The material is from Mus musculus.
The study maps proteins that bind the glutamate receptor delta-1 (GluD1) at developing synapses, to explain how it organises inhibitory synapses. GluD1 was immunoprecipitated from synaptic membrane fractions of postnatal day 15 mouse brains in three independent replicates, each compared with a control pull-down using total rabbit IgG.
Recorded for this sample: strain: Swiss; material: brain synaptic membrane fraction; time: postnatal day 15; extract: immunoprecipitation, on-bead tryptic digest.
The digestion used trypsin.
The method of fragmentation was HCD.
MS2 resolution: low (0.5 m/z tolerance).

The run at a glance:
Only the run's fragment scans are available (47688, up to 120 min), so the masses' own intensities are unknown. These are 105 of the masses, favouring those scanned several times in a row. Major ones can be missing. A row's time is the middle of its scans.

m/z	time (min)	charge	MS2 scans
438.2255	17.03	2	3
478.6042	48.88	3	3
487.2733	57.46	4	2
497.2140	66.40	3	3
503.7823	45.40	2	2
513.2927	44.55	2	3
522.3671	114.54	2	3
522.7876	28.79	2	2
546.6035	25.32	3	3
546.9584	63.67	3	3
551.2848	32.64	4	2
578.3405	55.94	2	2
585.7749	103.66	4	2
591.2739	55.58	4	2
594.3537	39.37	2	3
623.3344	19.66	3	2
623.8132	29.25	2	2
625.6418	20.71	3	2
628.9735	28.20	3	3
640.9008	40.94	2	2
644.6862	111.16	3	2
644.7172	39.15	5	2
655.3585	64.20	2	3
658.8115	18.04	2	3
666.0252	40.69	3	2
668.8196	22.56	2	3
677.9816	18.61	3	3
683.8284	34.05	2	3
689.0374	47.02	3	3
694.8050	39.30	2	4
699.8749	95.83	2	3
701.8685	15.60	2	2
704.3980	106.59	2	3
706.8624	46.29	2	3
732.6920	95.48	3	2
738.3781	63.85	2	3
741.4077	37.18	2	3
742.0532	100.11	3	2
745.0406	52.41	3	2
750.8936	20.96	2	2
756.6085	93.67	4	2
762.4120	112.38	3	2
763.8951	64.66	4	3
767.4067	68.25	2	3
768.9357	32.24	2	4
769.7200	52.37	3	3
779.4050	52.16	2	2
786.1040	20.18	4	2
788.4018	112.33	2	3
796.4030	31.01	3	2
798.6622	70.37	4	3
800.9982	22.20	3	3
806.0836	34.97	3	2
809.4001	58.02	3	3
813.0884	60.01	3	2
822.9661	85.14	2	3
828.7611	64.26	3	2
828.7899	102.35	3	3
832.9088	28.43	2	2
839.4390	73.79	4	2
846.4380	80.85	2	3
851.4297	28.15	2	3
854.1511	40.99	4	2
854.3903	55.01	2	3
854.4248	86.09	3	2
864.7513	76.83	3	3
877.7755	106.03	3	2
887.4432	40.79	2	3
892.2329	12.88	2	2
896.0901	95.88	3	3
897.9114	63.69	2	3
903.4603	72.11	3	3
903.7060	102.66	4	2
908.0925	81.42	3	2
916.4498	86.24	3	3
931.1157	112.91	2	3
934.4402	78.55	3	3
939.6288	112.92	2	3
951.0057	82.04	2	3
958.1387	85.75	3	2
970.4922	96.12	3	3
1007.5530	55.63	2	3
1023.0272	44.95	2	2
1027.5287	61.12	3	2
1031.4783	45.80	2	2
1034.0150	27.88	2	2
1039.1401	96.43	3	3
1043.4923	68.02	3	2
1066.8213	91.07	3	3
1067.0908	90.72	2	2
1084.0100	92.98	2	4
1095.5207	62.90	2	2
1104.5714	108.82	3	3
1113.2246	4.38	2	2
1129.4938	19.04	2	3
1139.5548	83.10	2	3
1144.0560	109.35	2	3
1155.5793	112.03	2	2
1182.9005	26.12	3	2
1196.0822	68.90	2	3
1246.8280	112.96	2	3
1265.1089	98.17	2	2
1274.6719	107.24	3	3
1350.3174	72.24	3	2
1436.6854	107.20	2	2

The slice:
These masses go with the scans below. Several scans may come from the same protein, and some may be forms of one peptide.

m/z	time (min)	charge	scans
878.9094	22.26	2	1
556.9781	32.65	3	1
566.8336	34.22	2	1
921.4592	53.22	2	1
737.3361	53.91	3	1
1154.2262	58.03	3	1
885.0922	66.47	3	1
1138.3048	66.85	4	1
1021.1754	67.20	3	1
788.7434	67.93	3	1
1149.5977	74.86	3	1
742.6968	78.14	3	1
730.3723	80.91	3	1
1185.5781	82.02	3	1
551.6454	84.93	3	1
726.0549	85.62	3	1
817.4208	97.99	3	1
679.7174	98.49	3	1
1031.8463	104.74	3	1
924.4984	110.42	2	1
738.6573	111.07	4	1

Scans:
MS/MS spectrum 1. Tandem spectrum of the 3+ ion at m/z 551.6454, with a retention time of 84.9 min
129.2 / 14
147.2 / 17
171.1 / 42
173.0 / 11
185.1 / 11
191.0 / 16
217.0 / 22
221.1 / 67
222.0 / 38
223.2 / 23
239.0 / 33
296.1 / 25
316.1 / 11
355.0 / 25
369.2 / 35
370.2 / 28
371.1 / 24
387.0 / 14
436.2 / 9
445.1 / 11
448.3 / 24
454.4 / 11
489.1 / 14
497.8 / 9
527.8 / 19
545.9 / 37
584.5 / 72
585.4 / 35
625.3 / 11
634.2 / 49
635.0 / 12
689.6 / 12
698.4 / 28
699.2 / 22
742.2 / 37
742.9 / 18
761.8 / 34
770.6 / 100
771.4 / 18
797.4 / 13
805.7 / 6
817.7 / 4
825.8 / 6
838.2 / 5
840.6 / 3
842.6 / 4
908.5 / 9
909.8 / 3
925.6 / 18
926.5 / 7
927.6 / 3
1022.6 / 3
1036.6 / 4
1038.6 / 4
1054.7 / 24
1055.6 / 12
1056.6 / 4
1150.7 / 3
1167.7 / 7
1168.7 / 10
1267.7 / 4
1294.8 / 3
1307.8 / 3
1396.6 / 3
Candidate: LGSEVLEQVLHTLSK - very strong, 99%
Matched peaks: 129.2 -> y1-H2O; 147.2 -> y1; 171.1 -> b2; 369.2 -> b4-H2O; 448.3 -> y4; 454.4 -> y8-H2O(2+); 527.8 -> y9(2+); 545.9 -> parent-H2O(3+); 584.5 -> y10(2+); 585.4 -> y5; 634.2 -> y11(2+); 689.6 -> y12-H2O(2+); 698.4 -> y6; 742.2 -> y13(2+); 770.6 -> y14(2+); 797.4 -> y7; 925.6 -> y8; 926.5 -> y8 iso1; 1036.6 -> y9-H2O; 1054.7 -> y9; 1055.6 -> y9 iso1; 1150.7 -> y10-NH3; 1167.7 -> y10

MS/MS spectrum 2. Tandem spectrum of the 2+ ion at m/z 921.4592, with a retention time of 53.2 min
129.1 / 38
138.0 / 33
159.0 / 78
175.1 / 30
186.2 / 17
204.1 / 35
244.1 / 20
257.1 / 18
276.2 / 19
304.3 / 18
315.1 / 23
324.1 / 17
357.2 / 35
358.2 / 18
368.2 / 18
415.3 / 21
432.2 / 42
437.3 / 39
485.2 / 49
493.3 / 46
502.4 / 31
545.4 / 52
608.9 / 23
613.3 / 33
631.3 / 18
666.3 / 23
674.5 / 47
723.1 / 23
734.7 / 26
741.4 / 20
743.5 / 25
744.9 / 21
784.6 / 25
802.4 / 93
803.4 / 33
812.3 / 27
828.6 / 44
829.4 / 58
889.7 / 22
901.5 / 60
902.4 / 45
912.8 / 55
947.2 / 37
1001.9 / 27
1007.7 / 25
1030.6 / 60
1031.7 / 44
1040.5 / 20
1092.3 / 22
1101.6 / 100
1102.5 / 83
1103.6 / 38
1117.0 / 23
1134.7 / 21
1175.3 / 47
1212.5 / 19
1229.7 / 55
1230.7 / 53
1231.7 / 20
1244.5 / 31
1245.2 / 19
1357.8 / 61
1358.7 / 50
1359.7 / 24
Candidate: LGWQQQAEVQELQER - very strong, 99%
Matched peaks: 159.0 -> imm W; 175.1 -> y1; 304.3 -> y2; 357.2 -> b3; 415.3 -> y3-NH3; 432.2 -> y3; 485.2 -> b4; 545.4 -> y4; 613.3 -> b5; 674.5 -> y5; 741.4 -> b6; 743.5 -> y12(2+); 802.4 -> y6; 803.4 -> y6 iso1; 812.3 -> b7; 901.5 -> y7; 912.8 -> parent-H2O(2+); 1030.6 -> y8; 1031.7 -> y8 iso1; 1040.5 -> b9; 1101.6 -> y9; 1102.5 -> y9 iso1; 1229.7 -> y10; 1230.7 -> y10 iso1; 1357.8 -> y11; 1358.7 -> y11 iso1

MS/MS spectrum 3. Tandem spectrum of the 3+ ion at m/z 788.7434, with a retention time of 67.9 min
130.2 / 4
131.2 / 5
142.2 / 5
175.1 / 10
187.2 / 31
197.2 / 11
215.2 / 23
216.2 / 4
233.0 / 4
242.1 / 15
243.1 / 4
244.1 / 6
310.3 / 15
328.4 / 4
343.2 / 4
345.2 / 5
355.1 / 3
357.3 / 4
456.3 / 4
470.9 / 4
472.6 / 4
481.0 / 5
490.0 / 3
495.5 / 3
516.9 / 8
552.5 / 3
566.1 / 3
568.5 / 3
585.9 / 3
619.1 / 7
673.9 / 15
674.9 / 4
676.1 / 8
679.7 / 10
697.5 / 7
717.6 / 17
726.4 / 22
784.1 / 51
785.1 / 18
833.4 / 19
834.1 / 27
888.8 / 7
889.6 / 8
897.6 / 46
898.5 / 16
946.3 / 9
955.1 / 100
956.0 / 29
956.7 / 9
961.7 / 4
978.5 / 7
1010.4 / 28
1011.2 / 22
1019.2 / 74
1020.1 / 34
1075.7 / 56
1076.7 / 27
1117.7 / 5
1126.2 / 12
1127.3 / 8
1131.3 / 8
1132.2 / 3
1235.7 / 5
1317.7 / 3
Candidate: LTLQDQVDTLTFQSQSLRDR - very strong, 99%
Matched peaks: 175.1 -> y1; 187.2 -> a2; 197.2 -> b2-H2O; 215.2 -> b2; 310.3 -> b3-H2O; 328.4 -> b3; 456.3 -> b4; 495.5 -> y8(2+); 673.9 -> y17-H2O(3+); 676.1 -> y11(2+); 679.7 -> b12-H2O(2+) or y17(3+); 717.6 -> y18(3+) or y12-H2O(2+); 726.4 -> y12(2+); 784.1 -> y13(2+); 833.4 -> y14(2+); 897.6 -> y15(2+); 946.3 -> y16-H2O(2+) or y16-NH3(2+); 955.1 -> y16(2+); 1010.4 -> y17-H2O(2+) or y17-NH3(2+); 1019.2 -> y17(2+); 1075.7 -> y18(2+); 1126.2 -> y19(2+)

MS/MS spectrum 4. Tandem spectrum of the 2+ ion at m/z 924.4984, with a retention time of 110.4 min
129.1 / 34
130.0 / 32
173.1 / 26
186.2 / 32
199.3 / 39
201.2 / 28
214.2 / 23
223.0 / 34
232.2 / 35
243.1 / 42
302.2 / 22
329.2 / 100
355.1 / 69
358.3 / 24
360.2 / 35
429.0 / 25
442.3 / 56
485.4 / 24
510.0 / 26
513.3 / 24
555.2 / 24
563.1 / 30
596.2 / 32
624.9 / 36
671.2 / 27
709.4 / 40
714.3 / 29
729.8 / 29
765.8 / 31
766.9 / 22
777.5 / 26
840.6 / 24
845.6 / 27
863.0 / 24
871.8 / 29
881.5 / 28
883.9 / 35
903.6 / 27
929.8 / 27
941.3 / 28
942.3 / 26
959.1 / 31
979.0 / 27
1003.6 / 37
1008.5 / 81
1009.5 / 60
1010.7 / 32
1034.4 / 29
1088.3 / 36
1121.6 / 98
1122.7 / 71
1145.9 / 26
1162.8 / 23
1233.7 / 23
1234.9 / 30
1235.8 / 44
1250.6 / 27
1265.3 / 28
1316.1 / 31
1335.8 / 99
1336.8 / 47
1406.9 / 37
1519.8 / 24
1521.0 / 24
Candidate: SLQIATLLQDYLEGAGR - very strong, 99%
Matched peaks: 173.1 -> a2; 201.2 -> b2; 232.2 -> y2; 329.2 -> b3; 360.2 -> y4; 442.3 -> b4; 485.4 -> a5; 513.3 -> b5; 709.4 -> b7-H2O; 840.6 -> b8; 1008.5 -> y9; 1009.5 -> y9 iso1; 1121.6 -> y10; 1122.7 -> y10 iso1; 1335.8 -> y12; 1336.8 -> y12 iso1; 1406.9 -> y13; 1519.8 -> y14; 1521.0 -> y14 iso1

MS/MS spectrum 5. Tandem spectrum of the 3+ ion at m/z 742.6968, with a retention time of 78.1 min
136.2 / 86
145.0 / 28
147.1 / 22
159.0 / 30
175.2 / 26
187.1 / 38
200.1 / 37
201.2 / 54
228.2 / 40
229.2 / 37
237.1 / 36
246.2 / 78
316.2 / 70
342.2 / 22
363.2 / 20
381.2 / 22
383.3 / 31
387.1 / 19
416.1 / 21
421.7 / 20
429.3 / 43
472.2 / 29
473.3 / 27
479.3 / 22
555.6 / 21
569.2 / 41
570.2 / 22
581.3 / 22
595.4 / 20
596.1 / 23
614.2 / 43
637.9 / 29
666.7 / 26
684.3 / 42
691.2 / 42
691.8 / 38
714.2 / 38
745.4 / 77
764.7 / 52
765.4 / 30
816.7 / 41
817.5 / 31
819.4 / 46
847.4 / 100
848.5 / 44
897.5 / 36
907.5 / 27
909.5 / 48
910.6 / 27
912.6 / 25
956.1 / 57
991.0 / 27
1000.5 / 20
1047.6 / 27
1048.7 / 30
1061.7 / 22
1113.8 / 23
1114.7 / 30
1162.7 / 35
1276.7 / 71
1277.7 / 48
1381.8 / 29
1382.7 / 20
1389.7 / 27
Candidate: SGTYSVELINDSLYDWHVK - very strong, 99%
Matched peaks: 136.2 -> imm Y; 145.0 -> b2; 147.1 -> y1; 159.0 -> imm W; 246.2 -> y2 or b3; 381.2 -> a4; 383.3 -> y3; 569.2 -> y4; 595.4 -> b6; 684.3 -> y5; 816.7 -> y13(2+); 819.4 -> b8-H2O; 847.4 -> y6; 848.5 -> y6 iso1; 909.5 -> y15(2+); 991.0 -> y16(2+) or b17(2+); 1047.6 -> y8; 1162.7 -> y9; 1276.7 -> y10; 1277.7 -> y10 iso1; 1389.7 -> y11

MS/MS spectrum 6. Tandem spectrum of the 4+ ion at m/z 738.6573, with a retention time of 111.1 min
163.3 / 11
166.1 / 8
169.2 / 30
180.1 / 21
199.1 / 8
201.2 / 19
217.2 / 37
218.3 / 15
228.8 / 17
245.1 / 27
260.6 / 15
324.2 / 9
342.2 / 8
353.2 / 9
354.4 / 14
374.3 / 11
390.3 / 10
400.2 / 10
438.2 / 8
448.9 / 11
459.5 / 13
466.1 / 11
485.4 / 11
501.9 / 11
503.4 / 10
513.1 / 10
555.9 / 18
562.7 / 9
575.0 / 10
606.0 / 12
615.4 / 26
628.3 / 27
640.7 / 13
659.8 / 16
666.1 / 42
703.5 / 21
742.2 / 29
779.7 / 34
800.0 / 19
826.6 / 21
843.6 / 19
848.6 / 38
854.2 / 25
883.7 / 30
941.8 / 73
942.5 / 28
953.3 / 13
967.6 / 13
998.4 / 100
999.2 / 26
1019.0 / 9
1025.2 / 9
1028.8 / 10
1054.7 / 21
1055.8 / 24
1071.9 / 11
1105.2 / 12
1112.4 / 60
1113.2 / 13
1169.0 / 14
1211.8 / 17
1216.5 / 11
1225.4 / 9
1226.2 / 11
Candidate: LMEQLLDILDAQLQALRPIERESAGK picked at isotope +1 - very strong, 98%
Matched peaks: 217.2 -> a2; 245.1 -> b2; 374.3 -> b3; 615.4 -> b5; 666.1 -> y18(3+); 742.2 -> y20(3+); 779.7 -> y21(3+); 843.6 -> b7; 848.6 -> y15(2+) or b15(2+); 941.8 -> y17(2+); 998.4 -> y18(2+); 1054.7 -> y19(2+); 1112.4 -> y20(2+); 1169.0 -> y21(2+); 1225.4 -> y22(2+)

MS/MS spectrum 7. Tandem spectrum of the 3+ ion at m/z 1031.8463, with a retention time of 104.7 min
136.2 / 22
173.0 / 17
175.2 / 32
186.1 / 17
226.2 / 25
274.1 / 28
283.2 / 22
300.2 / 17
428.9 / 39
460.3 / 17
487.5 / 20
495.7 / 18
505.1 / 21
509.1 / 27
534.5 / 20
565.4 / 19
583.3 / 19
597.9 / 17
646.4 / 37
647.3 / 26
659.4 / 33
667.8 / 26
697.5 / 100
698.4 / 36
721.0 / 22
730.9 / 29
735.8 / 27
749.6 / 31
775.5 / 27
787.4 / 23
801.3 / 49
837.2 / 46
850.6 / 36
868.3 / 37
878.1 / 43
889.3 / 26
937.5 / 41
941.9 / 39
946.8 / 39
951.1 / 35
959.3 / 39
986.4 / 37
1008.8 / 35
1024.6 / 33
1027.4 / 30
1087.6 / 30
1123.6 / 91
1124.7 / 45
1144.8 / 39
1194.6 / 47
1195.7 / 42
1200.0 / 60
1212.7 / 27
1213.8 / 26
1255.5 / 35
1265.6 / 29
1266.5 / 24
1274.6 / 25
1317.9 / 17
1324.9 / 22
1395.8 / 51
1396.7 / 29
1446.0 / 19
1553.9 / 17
Candidate: KDVSGPLPPAYSPQYVEAAWYQWWVR - very strong, 99%
Matched peaks: 136.2 -> imm Y; 175.2 -> y1; 226.2 -> b2-H2O; 274.1 -> y2; 460.3 -> y3; 597.9 -> y8(2+) or b12-H2O(2+); 646.4 -> y4; 697.5 -> b7; 698.4 -> b7 iso1; 801.3 -> b15(2+); 850.6 -> b16(2+); 937.5 -> y6; 941.9 -> y14(2+); 986.4 -> b19(2+); 1123.6 -> y7; 1124.7 -> y7 iso1; 1194.6 -> y8; 1195.7 -> y8 iso1; 1212.7 -> b12; 1255.5 -> y20(2+); 1265.6 -> y9; 1266.5 -> y9 iso1; 1317.9 -> b23(2+)

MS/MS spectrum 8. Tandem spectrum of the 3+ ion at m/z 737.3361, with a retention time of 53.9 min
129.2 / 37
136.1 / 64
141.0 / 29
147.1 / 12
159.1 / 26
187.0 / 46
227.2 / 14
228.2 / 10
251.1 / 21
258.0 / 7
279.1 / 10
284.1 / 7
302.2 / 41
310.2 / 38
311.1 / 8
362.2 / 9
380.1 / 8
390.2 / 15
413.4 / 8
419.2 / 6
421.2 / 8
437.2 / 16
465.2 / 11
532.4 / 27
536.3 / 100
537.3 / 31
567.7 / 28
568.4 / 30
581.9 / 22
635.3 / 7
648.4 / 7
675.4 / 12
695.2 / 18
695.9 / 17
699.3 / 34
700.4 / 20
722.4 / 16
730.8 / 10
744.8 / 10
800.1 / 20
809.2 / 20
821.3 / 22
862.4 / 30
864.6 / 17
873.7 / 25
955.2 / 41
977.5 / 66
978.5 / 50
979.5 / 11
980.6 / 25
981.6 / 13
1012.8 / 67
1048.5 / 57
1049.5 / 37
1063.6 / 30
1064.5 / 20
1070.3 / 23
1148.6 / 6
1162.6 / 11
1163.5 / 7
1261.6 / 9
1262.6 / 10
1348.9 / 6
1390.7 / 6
Candidate: ADDYEQVKNVADYYPEYK - very strong, 99%
Matched peaks: 129.2 -> y1-H2O; 136.1 -> imm Y; 147.1 -> y1; 159.1 -> a2; 187.0 -> b2; 284.1 -> b3-H2O; 302.2 -> b3; 310.2 -> y2; 421.2 -> y3-H2O; 437.2 -> a4; 465.2 -> b4; 532.4 -> b9(2+); 536.3 -> y4; 537.3 -> y4 iso1; 581.9 -> b10(2+); 695.2 -> y11(2+); 699.3 -> y5; 700.4 -> y5 iso1; 722.4 -> b6; 744.8 -> y12(2+); 800.1 -> y13-H2O(2+); 809.2 -> y13(2+); 821.3 -> b7; 862.4 -> y6; 864.6 -> y14-H2O(2+); 873.7 -> y14(2+); 955.2 -> y15(2+); 977.5 -> y7; 978.5 -> y7 iso1; 1012.8 -> y16(2+); 1048.5 -> y8; 1049.5 -> y8 iso1; 1063.6 -> b9; 1064.5 -> b9 iso1; 1070.3 -> y17(2+); 1162.6 -> b10; 1163.5 -> b10 iso1; 1261.6 -> y10

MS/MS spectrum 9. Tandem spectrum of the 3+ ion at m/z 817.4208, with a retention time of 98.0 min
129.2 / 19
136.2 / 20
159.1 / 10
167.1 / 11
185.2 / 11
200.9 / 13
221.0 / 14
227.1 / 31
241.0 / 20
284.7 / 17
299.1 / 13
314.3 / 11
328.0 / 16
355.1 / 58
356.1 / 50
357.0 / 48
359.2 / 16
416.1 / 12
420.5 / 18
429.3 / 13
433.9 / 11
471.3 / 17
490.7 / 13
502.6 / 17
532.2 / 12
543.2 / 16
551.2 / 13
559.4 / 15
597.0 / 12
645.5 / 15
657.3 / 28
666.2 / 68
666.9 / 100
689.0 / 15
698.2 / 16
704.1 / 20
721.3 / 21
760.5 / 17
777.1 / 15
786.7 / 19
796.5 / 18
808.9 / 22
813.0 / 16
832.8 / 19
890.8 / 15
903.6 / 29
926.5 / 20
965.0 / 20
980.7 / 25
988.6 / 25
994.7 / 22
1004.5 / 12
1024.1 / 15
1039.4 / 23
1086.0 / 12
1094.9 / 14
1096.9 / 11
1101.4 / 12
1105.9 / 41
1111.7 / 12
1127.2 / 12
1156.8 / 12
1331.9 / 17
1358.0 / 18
Candidate: unassigned

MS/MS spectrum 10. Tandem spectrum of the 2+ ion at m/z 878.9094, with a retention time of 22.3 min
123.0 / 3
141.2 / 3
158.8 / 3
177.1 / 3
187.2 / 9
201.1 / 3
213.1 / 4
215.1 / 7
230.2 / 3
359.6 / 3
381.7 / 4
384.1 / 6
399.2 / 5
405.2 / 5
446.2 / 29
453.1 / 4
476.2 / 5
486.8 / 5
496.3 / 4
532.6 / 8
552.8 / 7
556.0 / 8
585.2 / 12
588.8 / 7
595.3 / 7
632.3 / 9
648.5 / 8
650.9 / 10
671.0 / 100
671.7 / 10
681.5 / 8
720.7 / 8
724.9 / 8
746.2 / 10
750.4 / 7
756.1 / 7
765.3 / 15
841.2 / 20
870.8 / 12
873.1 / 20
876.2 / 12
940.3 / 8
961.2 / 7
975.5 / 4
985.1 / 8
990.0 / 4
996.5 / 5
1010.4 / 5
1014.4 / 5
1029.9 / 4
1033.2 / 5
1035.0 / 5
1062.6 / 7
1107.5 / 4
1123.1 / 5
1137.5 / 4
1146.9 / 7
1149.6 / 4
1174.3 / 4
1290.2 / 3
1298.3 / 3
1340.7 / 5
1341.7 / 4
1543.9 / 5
Candidate: TLSDPPGGASQGQDPSSR - strong, 90%
Matched peaks: 187.2 -> a2; 215.1 -> b2; 399.2 -> b4-H2O; 446.2 -> y4; 496.3 -> b5-H2O; 671.0 -> y14(2+); 746.2 -> y7; 870.8 -> parent-NH3(2+); 1014.4 -> y10-H2O; 1340.7 -> y14; 1341.7 -> y14 iso1

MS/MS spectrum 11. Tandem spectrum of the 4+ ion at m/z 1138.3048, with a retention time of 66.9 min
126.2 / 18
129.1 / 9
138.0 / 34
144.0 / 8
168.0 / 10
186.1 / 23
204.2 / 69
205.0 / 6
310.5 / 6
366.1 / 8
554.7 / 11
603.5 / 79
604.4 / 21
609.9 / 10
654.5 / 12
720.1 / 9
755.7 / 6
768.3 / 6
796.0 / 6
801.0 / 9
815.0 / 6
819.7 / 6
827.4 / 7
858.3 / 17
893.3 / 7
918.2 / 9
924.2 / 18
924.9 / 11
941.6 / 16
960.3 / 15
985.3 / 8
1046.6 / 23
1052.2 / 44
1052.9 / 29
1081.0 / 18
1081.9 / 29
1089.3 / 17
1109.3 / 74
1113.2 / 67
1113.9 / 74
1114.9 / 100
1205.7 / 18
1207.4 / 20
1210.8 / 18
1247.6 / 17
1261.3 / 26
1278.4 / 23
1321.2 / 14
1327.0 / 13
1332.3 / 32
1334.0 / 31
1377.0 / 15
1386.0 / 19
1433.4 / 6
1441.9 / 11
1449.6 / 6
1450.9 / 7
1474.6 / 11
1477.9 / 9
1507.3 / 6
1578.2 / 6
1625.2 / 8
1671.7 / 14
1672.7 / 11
Candidate: no confident match

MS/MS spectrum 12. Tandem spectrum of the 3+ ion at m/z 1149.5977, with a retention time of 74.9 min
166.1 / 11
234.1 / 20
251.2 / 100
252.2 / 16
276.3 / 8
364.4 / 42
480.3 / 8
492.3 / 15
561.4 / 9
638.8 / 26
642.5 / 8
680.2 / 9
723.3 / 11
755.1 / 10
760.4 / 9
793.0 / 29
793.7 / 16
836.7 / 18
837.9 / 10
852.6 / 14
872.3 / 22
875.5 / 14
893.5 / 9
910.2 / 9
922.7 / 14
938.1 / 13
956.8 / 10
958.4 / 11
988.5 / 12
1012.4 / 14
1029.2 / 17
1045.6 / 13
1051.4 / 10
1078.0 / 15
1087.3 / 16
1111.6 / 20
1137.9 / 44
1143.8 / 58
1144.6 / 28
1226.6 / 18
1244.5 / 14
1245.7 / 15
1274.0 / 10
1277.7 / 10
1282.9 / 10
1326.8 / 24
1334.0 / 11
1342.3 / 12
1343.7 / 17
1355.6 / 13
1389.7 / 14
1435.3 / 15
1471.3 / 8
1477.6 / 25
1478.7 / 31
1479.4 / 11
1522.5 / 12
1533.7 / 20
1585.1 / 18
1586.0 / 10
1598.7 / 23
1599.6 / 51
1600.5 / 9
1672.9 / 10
Candidate: LHLQSTDYGNFLANEASPLTVSVIDDKLKEK picked at isotope +1 - weak, 55% or LHLQSTDYGNFLAN[+0.9840]EASPLTVSVIDDKLKEK - very weak, 15%
Matched peaks for the first candidate: 251.2 -> b2; 276.3 -> y2; 364.4 -> b3; 492.3 -> b4; 561.4 -> b5-H2O; 638.8 -> b11(2+); 680.2 -> b6; 760.4 -> y6; 793.0 -> y14(2+); 836.7 -> y15(2+); 852.6 -> b15(2+); 872.3 -> y16(2+); 875.5 -> y7; 956.8 -> y26(3+); 958.4 -> b8; 988.5 -> y8; 1029.2 -> y19(2+); 1087.3 -> b20(2+); 1111.6 -> b10-H2O or y30(3+); 1244.5 -> y23(2+); 1274.0 -> y11; 1343.7 -> b25(2+); 1389.7 -> b12; 1477.6 -> y27(2+); 1585.1 -> y14; 1598.7 -> y29(2+)

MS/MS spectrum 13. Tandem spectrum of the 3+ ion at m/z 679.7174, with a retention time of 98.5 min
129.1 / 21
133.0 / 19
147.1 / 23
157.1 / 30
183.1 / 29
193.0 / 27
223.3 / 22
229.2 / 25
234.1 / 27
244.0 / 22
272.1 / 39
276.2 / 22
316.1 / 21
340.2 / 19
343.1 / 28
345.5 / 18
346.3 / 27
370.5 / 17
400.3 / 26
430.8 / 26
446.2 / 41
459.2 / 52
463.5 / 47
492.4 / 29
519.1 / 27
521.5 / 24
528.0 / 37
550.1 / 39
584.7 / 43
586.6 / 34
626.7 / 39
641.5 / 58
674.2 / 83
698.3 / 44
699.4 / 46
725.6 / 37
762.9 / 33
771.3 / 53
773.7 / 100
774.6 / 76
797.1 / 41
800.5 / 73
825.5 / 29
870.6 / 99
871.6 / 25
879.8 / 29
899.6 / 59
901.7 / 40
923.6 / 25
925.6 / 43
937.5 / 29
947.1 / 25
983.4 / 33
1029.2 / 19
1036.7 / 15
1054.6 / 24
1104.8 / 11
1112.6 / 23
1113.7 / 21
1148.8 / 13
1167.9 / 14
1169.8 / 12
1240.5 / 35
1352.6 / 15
Compared with scan 1, this peptide measures about 384.22 Da heavier. Recurring here: scan 1's y1, y6, y7, y8, y9, y9(2+) and y10(2+).
Candidate: DLRLGSEVLEQVLHTLSK - very strong, 99%
Matched peaks: 147.1 -> y1; 193.0 -> b3(2+); 229.2 -> b2; 234.1 -> y2; 492.4 -> b9(2+); 528.0 -> y9(2+); 584.7 -> y10(2+); 641.5 -> y17(3+); 698.3 -> y6; 771.3 -> b7; 797.1 -> y7; 870.6 -> b8; 871.6 -> b8 iso1; 925.6 -> y8; 983.4 -> b9; 1054.6 -> y9; 1112.6 -> b10; 1240.5 -> b11

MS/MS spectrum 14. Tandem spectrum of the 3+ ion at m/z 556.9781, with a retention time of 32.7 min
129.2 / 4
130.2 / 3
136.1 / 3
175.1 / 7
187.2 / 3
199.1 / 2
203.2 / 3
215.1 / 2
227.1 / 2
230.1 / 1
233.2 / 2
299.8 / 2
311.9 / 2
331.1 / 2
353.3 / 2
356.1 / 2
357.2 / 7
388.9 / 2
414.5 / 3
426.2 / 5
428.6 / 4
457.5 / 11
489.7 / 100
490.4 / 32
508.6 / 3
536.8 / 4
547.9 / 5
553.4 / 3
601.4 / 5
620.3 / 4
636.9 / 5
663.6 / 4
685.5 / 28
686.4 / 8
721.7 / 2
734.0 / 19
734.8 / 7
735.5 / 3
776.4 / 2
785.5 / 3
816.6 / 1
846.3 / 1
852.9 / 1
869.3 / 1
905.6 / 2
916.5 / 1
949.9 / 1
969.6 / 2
Candidate: TTPPGPGRPSVPVPGPR - very strong, 99%
Matched peaks: 203.2 -> b2; 426.2 -> y4; 457.5 -> y14(3+); 489.7 -> y15(3+); 636.9 -> y13(2+); 685.5 -> y14(2+); 734.0 -> y15(2+); 905.6 -> y9

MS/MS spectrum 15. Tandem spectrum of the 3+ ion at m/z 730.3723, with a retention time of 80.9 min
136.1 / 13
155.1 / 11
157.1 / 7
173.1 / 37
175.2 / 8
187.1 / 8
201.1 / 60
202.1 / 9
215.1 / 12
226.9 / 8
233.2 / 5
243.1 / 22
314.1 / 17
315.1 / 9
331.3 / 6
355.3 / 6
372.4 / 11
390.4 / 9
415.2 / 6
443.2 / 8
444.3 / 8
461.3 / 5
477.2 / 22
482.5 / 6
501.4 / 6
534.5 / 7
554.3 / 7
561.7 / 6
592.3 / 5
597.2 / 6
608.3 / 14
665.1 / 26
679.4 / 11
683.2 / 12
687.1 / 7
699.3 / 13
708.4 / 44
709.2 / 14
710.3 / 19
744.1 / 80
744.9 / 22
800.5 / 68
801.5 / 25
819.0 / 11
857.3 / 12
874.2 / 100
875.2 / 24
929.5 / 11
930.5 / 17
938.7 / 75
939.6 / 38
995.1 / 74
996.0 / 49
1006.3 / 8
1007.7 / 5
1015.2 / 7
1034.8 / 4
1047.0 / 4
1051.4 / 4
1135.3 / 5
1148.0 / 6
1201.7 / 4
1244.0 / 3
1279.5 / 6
Candidate: AELEFLASIFDQDHERLR - very strong, 99%
Matched peaks: 157.1 -> y1-H2O; 173.1 -> a2; 175.2 -> y1; 201.1 -> b2; 314.1 -> b3; 415.2 -> a4; 443.2 -> b4; 477.2 -> y7(2+); 608.3 -> y9(2+); 665.1 -> y10(2+); 683.2 -> b12(2+); 699.3 -> y11-H2O(2+); 708.4 -> y11(2+); 710.3 -> y5; 744.1 -> y12(2+); 800.5 -> y13(2+); 874.2 -> y14(2+); 929.5 -> y15-H2O(2+); 938.7 -> y15(2+); 995.1 -> y16(2+); 1051.4 -> y8-NH3

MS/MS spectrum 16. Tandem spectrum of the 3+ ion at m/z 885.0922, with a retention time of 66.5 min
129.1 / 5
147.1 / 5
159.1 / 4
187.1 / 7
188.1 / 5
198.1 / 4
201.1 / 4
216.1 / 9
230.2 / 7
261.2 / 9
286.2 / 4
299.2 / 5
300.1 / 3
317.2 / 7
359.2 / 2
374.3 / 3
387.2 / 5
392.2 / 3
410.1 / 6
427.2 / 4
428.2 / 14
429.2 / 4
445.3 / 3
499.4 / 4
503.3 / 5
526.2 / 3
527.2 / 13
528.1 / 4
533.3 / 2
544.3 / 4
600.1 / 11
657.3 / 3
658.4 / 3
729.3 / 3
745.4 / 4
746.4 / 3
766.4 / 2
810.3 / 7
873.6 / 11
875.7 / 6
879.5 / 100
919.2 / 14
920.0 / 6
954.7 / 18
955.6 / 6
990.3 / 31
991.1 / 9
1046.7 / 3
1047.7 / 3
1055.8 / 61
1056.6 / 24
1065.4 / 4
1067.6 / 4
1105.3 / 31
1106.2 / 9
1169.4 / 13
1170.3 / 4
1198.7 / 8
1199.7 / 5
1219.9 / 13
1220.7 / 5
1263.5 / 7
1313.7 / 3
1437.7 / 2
Candidate: QSTQVMAASMSAFDPLKNQDEINK - very strong, 99%
Matched peaks: 129.1 -> y1-H2O; 147.1 -> y1; 198.1 -> b2-H2O; 216.1 -> b2; 261.2 -> y2; 299.2 -> b3-H2O; 317.2 -> b3; 374.3 -> y3; 427.2 -> b4-H2O; 428.2 -> b4-NH3; 429.2 -> b4-NH3 iso1; 445.3 -> b4; 503.3 -> y4; 526.2 -> b5-H2O; 527.2 -> b5-NH3; 528.1 -> b5-NH3 iso1; 544.3 -> b5; 600.1 -> y10(2+); 658.4 -> b6-NH3; 766.4 -> y13(2+); 810.3 -> y14(2+); 875.7 -> y15(2+); 879.5 -> parent-H2O(3+); 919.2 -> y16(2+); 954.7 -> y17(2+) or b18(2+); 990.3 -> y18(2+); 1055.8 -> y19(2+); 1105.3 -> y20(2+); 1169.4 -> y21(2+); 1198.7 -> y10; 1199.7 -> y10 iso1; 1219.9 -> y22(2+); 1263.5 -> y23(2+); 1313.7 -> y11; 1437.7 -> b14-H2O

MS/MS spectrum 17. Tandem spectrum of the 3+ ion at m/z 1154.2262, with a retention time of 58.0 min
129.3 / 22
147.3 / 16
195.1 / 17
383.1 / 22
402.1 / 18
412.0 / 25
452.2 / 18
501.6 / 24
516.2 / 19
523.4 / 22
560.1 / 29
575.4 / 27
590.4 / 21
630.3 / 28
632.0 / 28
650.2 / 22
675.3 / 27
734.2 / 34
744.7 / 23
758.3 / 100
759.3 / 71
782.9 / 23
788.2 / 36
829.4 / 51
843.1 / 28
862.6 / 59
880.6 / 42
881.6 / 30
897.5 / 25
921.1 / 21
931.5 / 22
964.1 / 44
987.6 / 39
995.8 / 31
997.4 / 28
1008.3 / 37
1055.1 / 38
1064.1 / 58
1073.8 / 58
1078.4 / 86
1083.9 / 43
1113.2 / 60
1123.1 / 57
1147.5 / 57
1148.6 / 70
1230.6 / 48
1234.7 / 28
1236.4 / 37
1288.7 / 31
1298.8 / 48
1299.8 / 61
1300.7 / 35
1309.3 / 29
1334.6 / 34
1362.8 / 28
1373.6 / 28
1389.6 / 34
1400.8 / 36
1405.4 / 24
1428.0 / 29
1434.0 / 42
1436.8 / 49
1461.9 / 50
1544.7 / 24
Candidate: RGSSLEEMTGVSAGVEGSQQATPTLSAAPAGEAGTR - strong, 90%
Matched peaks: 195.1 -> b4(2+); 516.2 -> y5-NH3; 590.4 -> y6; 630.3 -> b6; 650.2 -> y14(2+); 758.3 -> y8; 829.4 -> y9; 987.6 -> y11; 995.8 -> b20(2+); 1078.4 -> y23(2+); 1147.5 -> b11; 1234.7 -> b12; 1298.8 -> y14; 1362.8 -> b14; 1400.8 -> b29(2+); 1461.9 -> b15

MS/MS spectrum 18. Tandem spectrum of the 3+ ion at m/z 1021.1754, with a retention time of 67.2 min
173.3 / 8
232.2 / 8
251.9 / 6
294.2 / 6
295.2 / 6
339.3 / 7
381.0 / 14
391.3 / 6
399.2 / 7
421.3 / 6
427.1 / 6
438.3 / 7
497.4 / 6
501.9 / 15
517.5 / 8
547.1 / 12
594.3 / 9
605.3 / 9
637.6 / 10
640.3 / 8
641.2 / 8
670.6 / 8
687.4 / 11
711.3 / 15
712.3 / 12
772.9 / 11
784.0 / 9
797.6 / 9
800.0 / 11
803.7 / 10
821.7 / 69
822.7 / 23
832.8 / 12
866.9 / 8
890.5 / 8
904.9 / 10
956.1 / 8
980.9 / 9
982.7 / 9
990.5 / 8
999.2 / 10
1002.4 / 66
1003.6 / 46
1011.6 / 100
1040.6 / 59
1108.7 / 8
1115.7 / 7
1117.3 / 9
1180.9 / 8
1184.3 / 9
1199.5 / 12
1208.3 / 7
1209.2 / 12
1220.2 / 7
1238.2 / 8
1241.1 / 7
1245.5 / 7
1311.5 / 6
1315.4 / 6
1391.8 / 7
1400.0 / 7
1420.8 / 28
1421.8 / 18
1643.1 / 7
Candidate: VNRLLDSLEPPGEPGPSTSIPENDTVDGR - strong, 90%
Matched peaks: 232.2 -> y2; 501.9 -> y9(2+); 547.1 -> y5; 711.3 -> b6 or b13(2+); 772.9 -> y15(2+); 821.7 -> y16(2+); 1002.4 -> y9; 1003.6 -> y9 iso1; 1011.6 -> y20(2+); 1040.6 -> b9; 1115.7 -> y10; 1420.8 -> b13; 1421.8 -> b13 iso1

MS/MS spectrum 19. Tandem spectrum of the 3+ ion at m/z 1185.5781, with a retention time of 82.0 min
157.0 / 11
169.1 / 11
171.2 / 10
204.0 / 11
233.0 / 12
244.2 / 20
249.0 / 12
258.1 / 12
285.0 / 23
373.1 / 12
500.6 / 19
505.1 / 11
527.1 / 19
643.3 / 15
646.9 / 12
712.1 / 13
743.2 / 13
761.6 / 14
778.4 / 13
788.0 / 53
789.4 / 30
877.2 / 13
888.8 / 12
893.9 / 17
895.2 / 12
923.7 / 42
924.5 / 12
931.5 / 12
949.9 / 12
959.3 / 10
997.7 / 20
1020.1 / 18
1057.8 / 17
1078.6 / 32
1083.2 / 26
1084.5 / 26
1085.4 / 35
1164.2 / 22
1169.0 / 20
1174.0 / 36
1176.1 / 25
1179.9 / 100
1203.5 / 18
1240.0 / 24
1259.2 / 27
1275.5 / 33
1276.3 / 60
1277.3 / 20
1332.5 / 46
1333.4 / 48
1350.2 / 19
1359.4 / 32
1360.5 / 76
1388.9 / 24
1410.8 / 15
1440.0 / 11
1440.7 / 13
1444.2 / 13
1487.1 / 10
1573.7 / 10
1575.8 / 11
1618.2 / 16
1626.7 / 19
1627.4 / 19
Candidate: GGTSPYNTLIAESVGFNPSSPPVFN[+0.9840]SPGSYREPK - weak, 60% or GGTSPYNTLIAESVGFN[+0.9840]PSSPPVFNSPGSYREPK - very weak, 20%
Matched peaks for the first candidate: 244.2 -> y2; 285.0 -> b4-H2O; 373.1 -> y3; 778.4 -> b8; 888.8 -> y25(3+); 923.7 -> y17(2+); 1078.6 -> b22-H2O(2+); 1083.2 -> y20(2+); 1176.1 -> y22(2+); 1179.9 -> parent-H2O(3+); 1259.2 -> b25-H2O(2+); 1276.3 -> y24(2+); 1332.5 -> y25(2+); 1360.5 -> b27(2+); 1388.9 -> b28(2+); 1440.0 -> y27(2+); 1575.8 -> y14; 1626.7 -> y30(2+)

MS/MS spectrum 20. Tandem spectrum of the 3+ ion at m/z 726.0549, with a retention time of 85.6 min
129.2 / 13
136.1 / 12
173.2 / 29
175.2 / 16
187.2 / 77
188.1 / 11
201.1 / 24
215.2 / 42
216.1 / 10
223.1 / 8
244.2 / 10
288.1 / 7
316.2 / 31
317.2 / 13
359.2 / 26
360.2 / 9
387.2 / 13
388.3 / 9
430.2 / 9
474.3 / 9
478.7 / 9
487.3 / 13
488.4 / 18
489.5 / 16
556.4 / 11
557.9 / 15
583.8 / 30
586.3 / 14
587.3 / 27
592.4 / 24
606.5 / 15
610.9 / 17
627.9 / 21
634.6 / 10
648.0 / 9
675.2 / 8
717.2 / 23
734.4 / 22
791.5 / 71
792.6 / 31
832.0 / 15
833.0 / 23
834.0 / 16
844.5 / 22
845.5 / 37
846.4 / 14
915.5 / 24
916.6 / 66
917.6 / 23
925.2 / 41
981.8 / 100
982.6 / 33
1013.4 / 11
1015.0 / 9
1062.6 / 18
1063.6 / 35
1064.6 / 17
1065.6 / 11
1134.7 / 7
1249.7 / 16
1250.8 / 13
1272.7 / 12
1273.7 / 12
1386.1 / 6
Candidate: TILWDRNNTSALGFLDIAR - very strong, 99%
Matched peaks: 175.2 -> y1; 187.2 -> a2; 215.2 -> b2; 359.2 -> y3; 360.2 -> y3 iso1; 474.3 -> y4; 488.4 -> y9(2+); 557.9 -> b9(2+); 587.3 -> y5; 592.4 -> b10-H2O(2+); 627.9 -> b11-H2O(2+); 734.4 -> y6; 791.5 -> y7; 792.6 -> y7 iso1; 832.0 -> y15(2+); 925.2 -> y16(2+); 981.8 -> y17(2+); 1013.4 -> b8; 1062.6 -> y10; 1272.7 -> b11; 1273.7 -> b11 iso1

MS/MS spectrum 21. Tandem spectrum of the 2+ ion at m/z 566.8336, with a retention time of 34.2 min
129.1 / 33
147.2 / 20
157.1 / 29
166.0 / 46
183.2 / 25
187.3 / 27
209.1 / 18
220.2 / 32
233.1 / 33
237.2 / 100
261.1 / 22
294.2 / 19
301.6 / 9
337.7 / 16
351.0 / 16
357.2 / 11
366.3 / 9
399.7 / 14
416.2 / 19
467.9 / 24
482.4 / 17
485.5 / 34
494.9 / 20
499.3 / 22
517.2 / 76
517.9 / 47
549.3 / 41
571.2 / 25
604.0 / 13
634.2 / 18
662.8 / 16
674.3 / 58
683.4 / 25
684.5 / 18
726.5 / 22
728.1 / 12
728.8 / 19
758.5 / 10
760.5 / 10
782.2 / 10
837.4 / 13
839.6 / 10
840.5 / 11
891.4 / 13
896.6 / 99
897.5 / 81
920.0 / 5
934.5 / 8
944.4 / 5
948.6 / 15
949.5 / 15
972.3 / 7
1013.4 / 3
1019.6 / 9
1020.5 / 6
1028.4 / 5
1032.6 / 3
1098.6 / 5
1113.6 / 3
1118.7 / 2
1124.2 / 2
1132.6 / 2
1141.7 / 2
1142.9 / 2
Candidate: VHGGVALPGLGR - very strong, 99%
Matched peaks: 157.1 -> y1-H2O; 209.1 -> a2; 237.2 -> b2; 294.2 -> b3; 366.3 -> b8(2+); 482.4 -> y5-NH3; 499.3 -> y5; 517.2 -> y11(2+); 634.2 -> b7; 683.4 -> y7; 839.6 -> y9; 896.6 -> y10

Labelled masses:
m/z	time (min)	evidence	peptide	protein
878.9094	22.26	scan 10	TLSDPPGGASQGQDPSSR	Carmil3
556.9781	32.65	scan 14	TTPPGPGRPSVPVPGPR	Carmil3
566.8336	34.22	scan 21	VHGGVALPGLGR	Carmil3
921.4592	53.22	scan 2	LGWQQQAEVQELQER	Mtus2
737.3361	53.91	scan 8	ADDYEQVKNVADYYPEYK	Atp6v0d1
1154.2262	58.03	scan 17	RGSSLEEMTGVSAGVEGSQQATPTLSAAPAGEAGTR	Mtus2
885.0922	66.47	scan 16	QSTQVMAASMSAFDPLKNQDEINK	Tfg
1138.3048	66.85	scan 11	no label	-
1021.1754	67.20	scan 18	VNRLLDSLEPPGEPGPSTSIPENDTVDGR	Tfg
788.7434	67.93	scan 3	LTLQDQVDTLTFQSQSLRDR	Mtus2
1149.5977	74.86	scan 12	LHLQSTDYGNFLANEASPLTVSVIDDKLKEK picked at isotope +1 (uncertain)	Atp6v0d1, if the peptide is right
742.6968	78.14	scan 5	SGTYSVELINDSLYDWHVK	Expressed sequence AA414768 (A0ABJ3HP67)
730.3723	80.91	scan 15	AELEFLASIFDQDHERLR	Expressed sequence AA414768 (A0ABJ3HP67)
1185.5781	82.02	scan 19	GGTSPYNTLIAESVGFNPSSPPVFN[+0.9840]SPGSYREPK (uncertain)	Adgrl1, if the peptide is right
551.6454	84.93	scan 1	LGSEVLEQVLHTLSK	Carmil3
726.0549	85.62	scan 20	TILWDRNNTSALGFLDIAR	Carmil3
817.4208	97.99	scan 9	no label	-
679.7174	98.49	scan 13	DLRLGSEVLEQVLHTLSK	Carmil3
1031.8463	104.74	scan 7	KDVSGPLPPAYSPQYVEAAWYQWWVR	Vars2
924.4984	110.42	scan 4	SLQIATLLQDYLEGAGR	Anks1b
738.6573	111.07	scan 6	LMEQLLDILDAQLQALRPIERESAGK picked at isotope +1	Adgrl1

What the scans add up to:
- Scans 1, 10, 13, 14, 20 and 21: 6 peptides of Capping protein, Arp2/3 and myosin-I linker protein 3 (Carmil3, Q3UFQ8). These scans cover residues 224-241, 601-619, 865-882, 983-999 and 1153-1164 of its 1375 residues.
- Scans 2, 3 and 17: 3 peptides of Microtubule-associated tumor suppressor candidate 2 homolog (Mtus2, Q3UHD3). These scans cover residues 362-397, 1073-1087 and 1174-1193 of its 1353 residues.
- Scans 5 and 15: 2 peptides of Expressed sequence AA414768 (AA414768, A0ABJ3HP67). These scans cover residues 7-24 and 236-254 of its 387 residues.
- Scans 16 and 18: 2 peptides of TFG protein (Tfg, Q9Z1A1). These scans cover residues 116-144 and 157-180 of its 397 residues.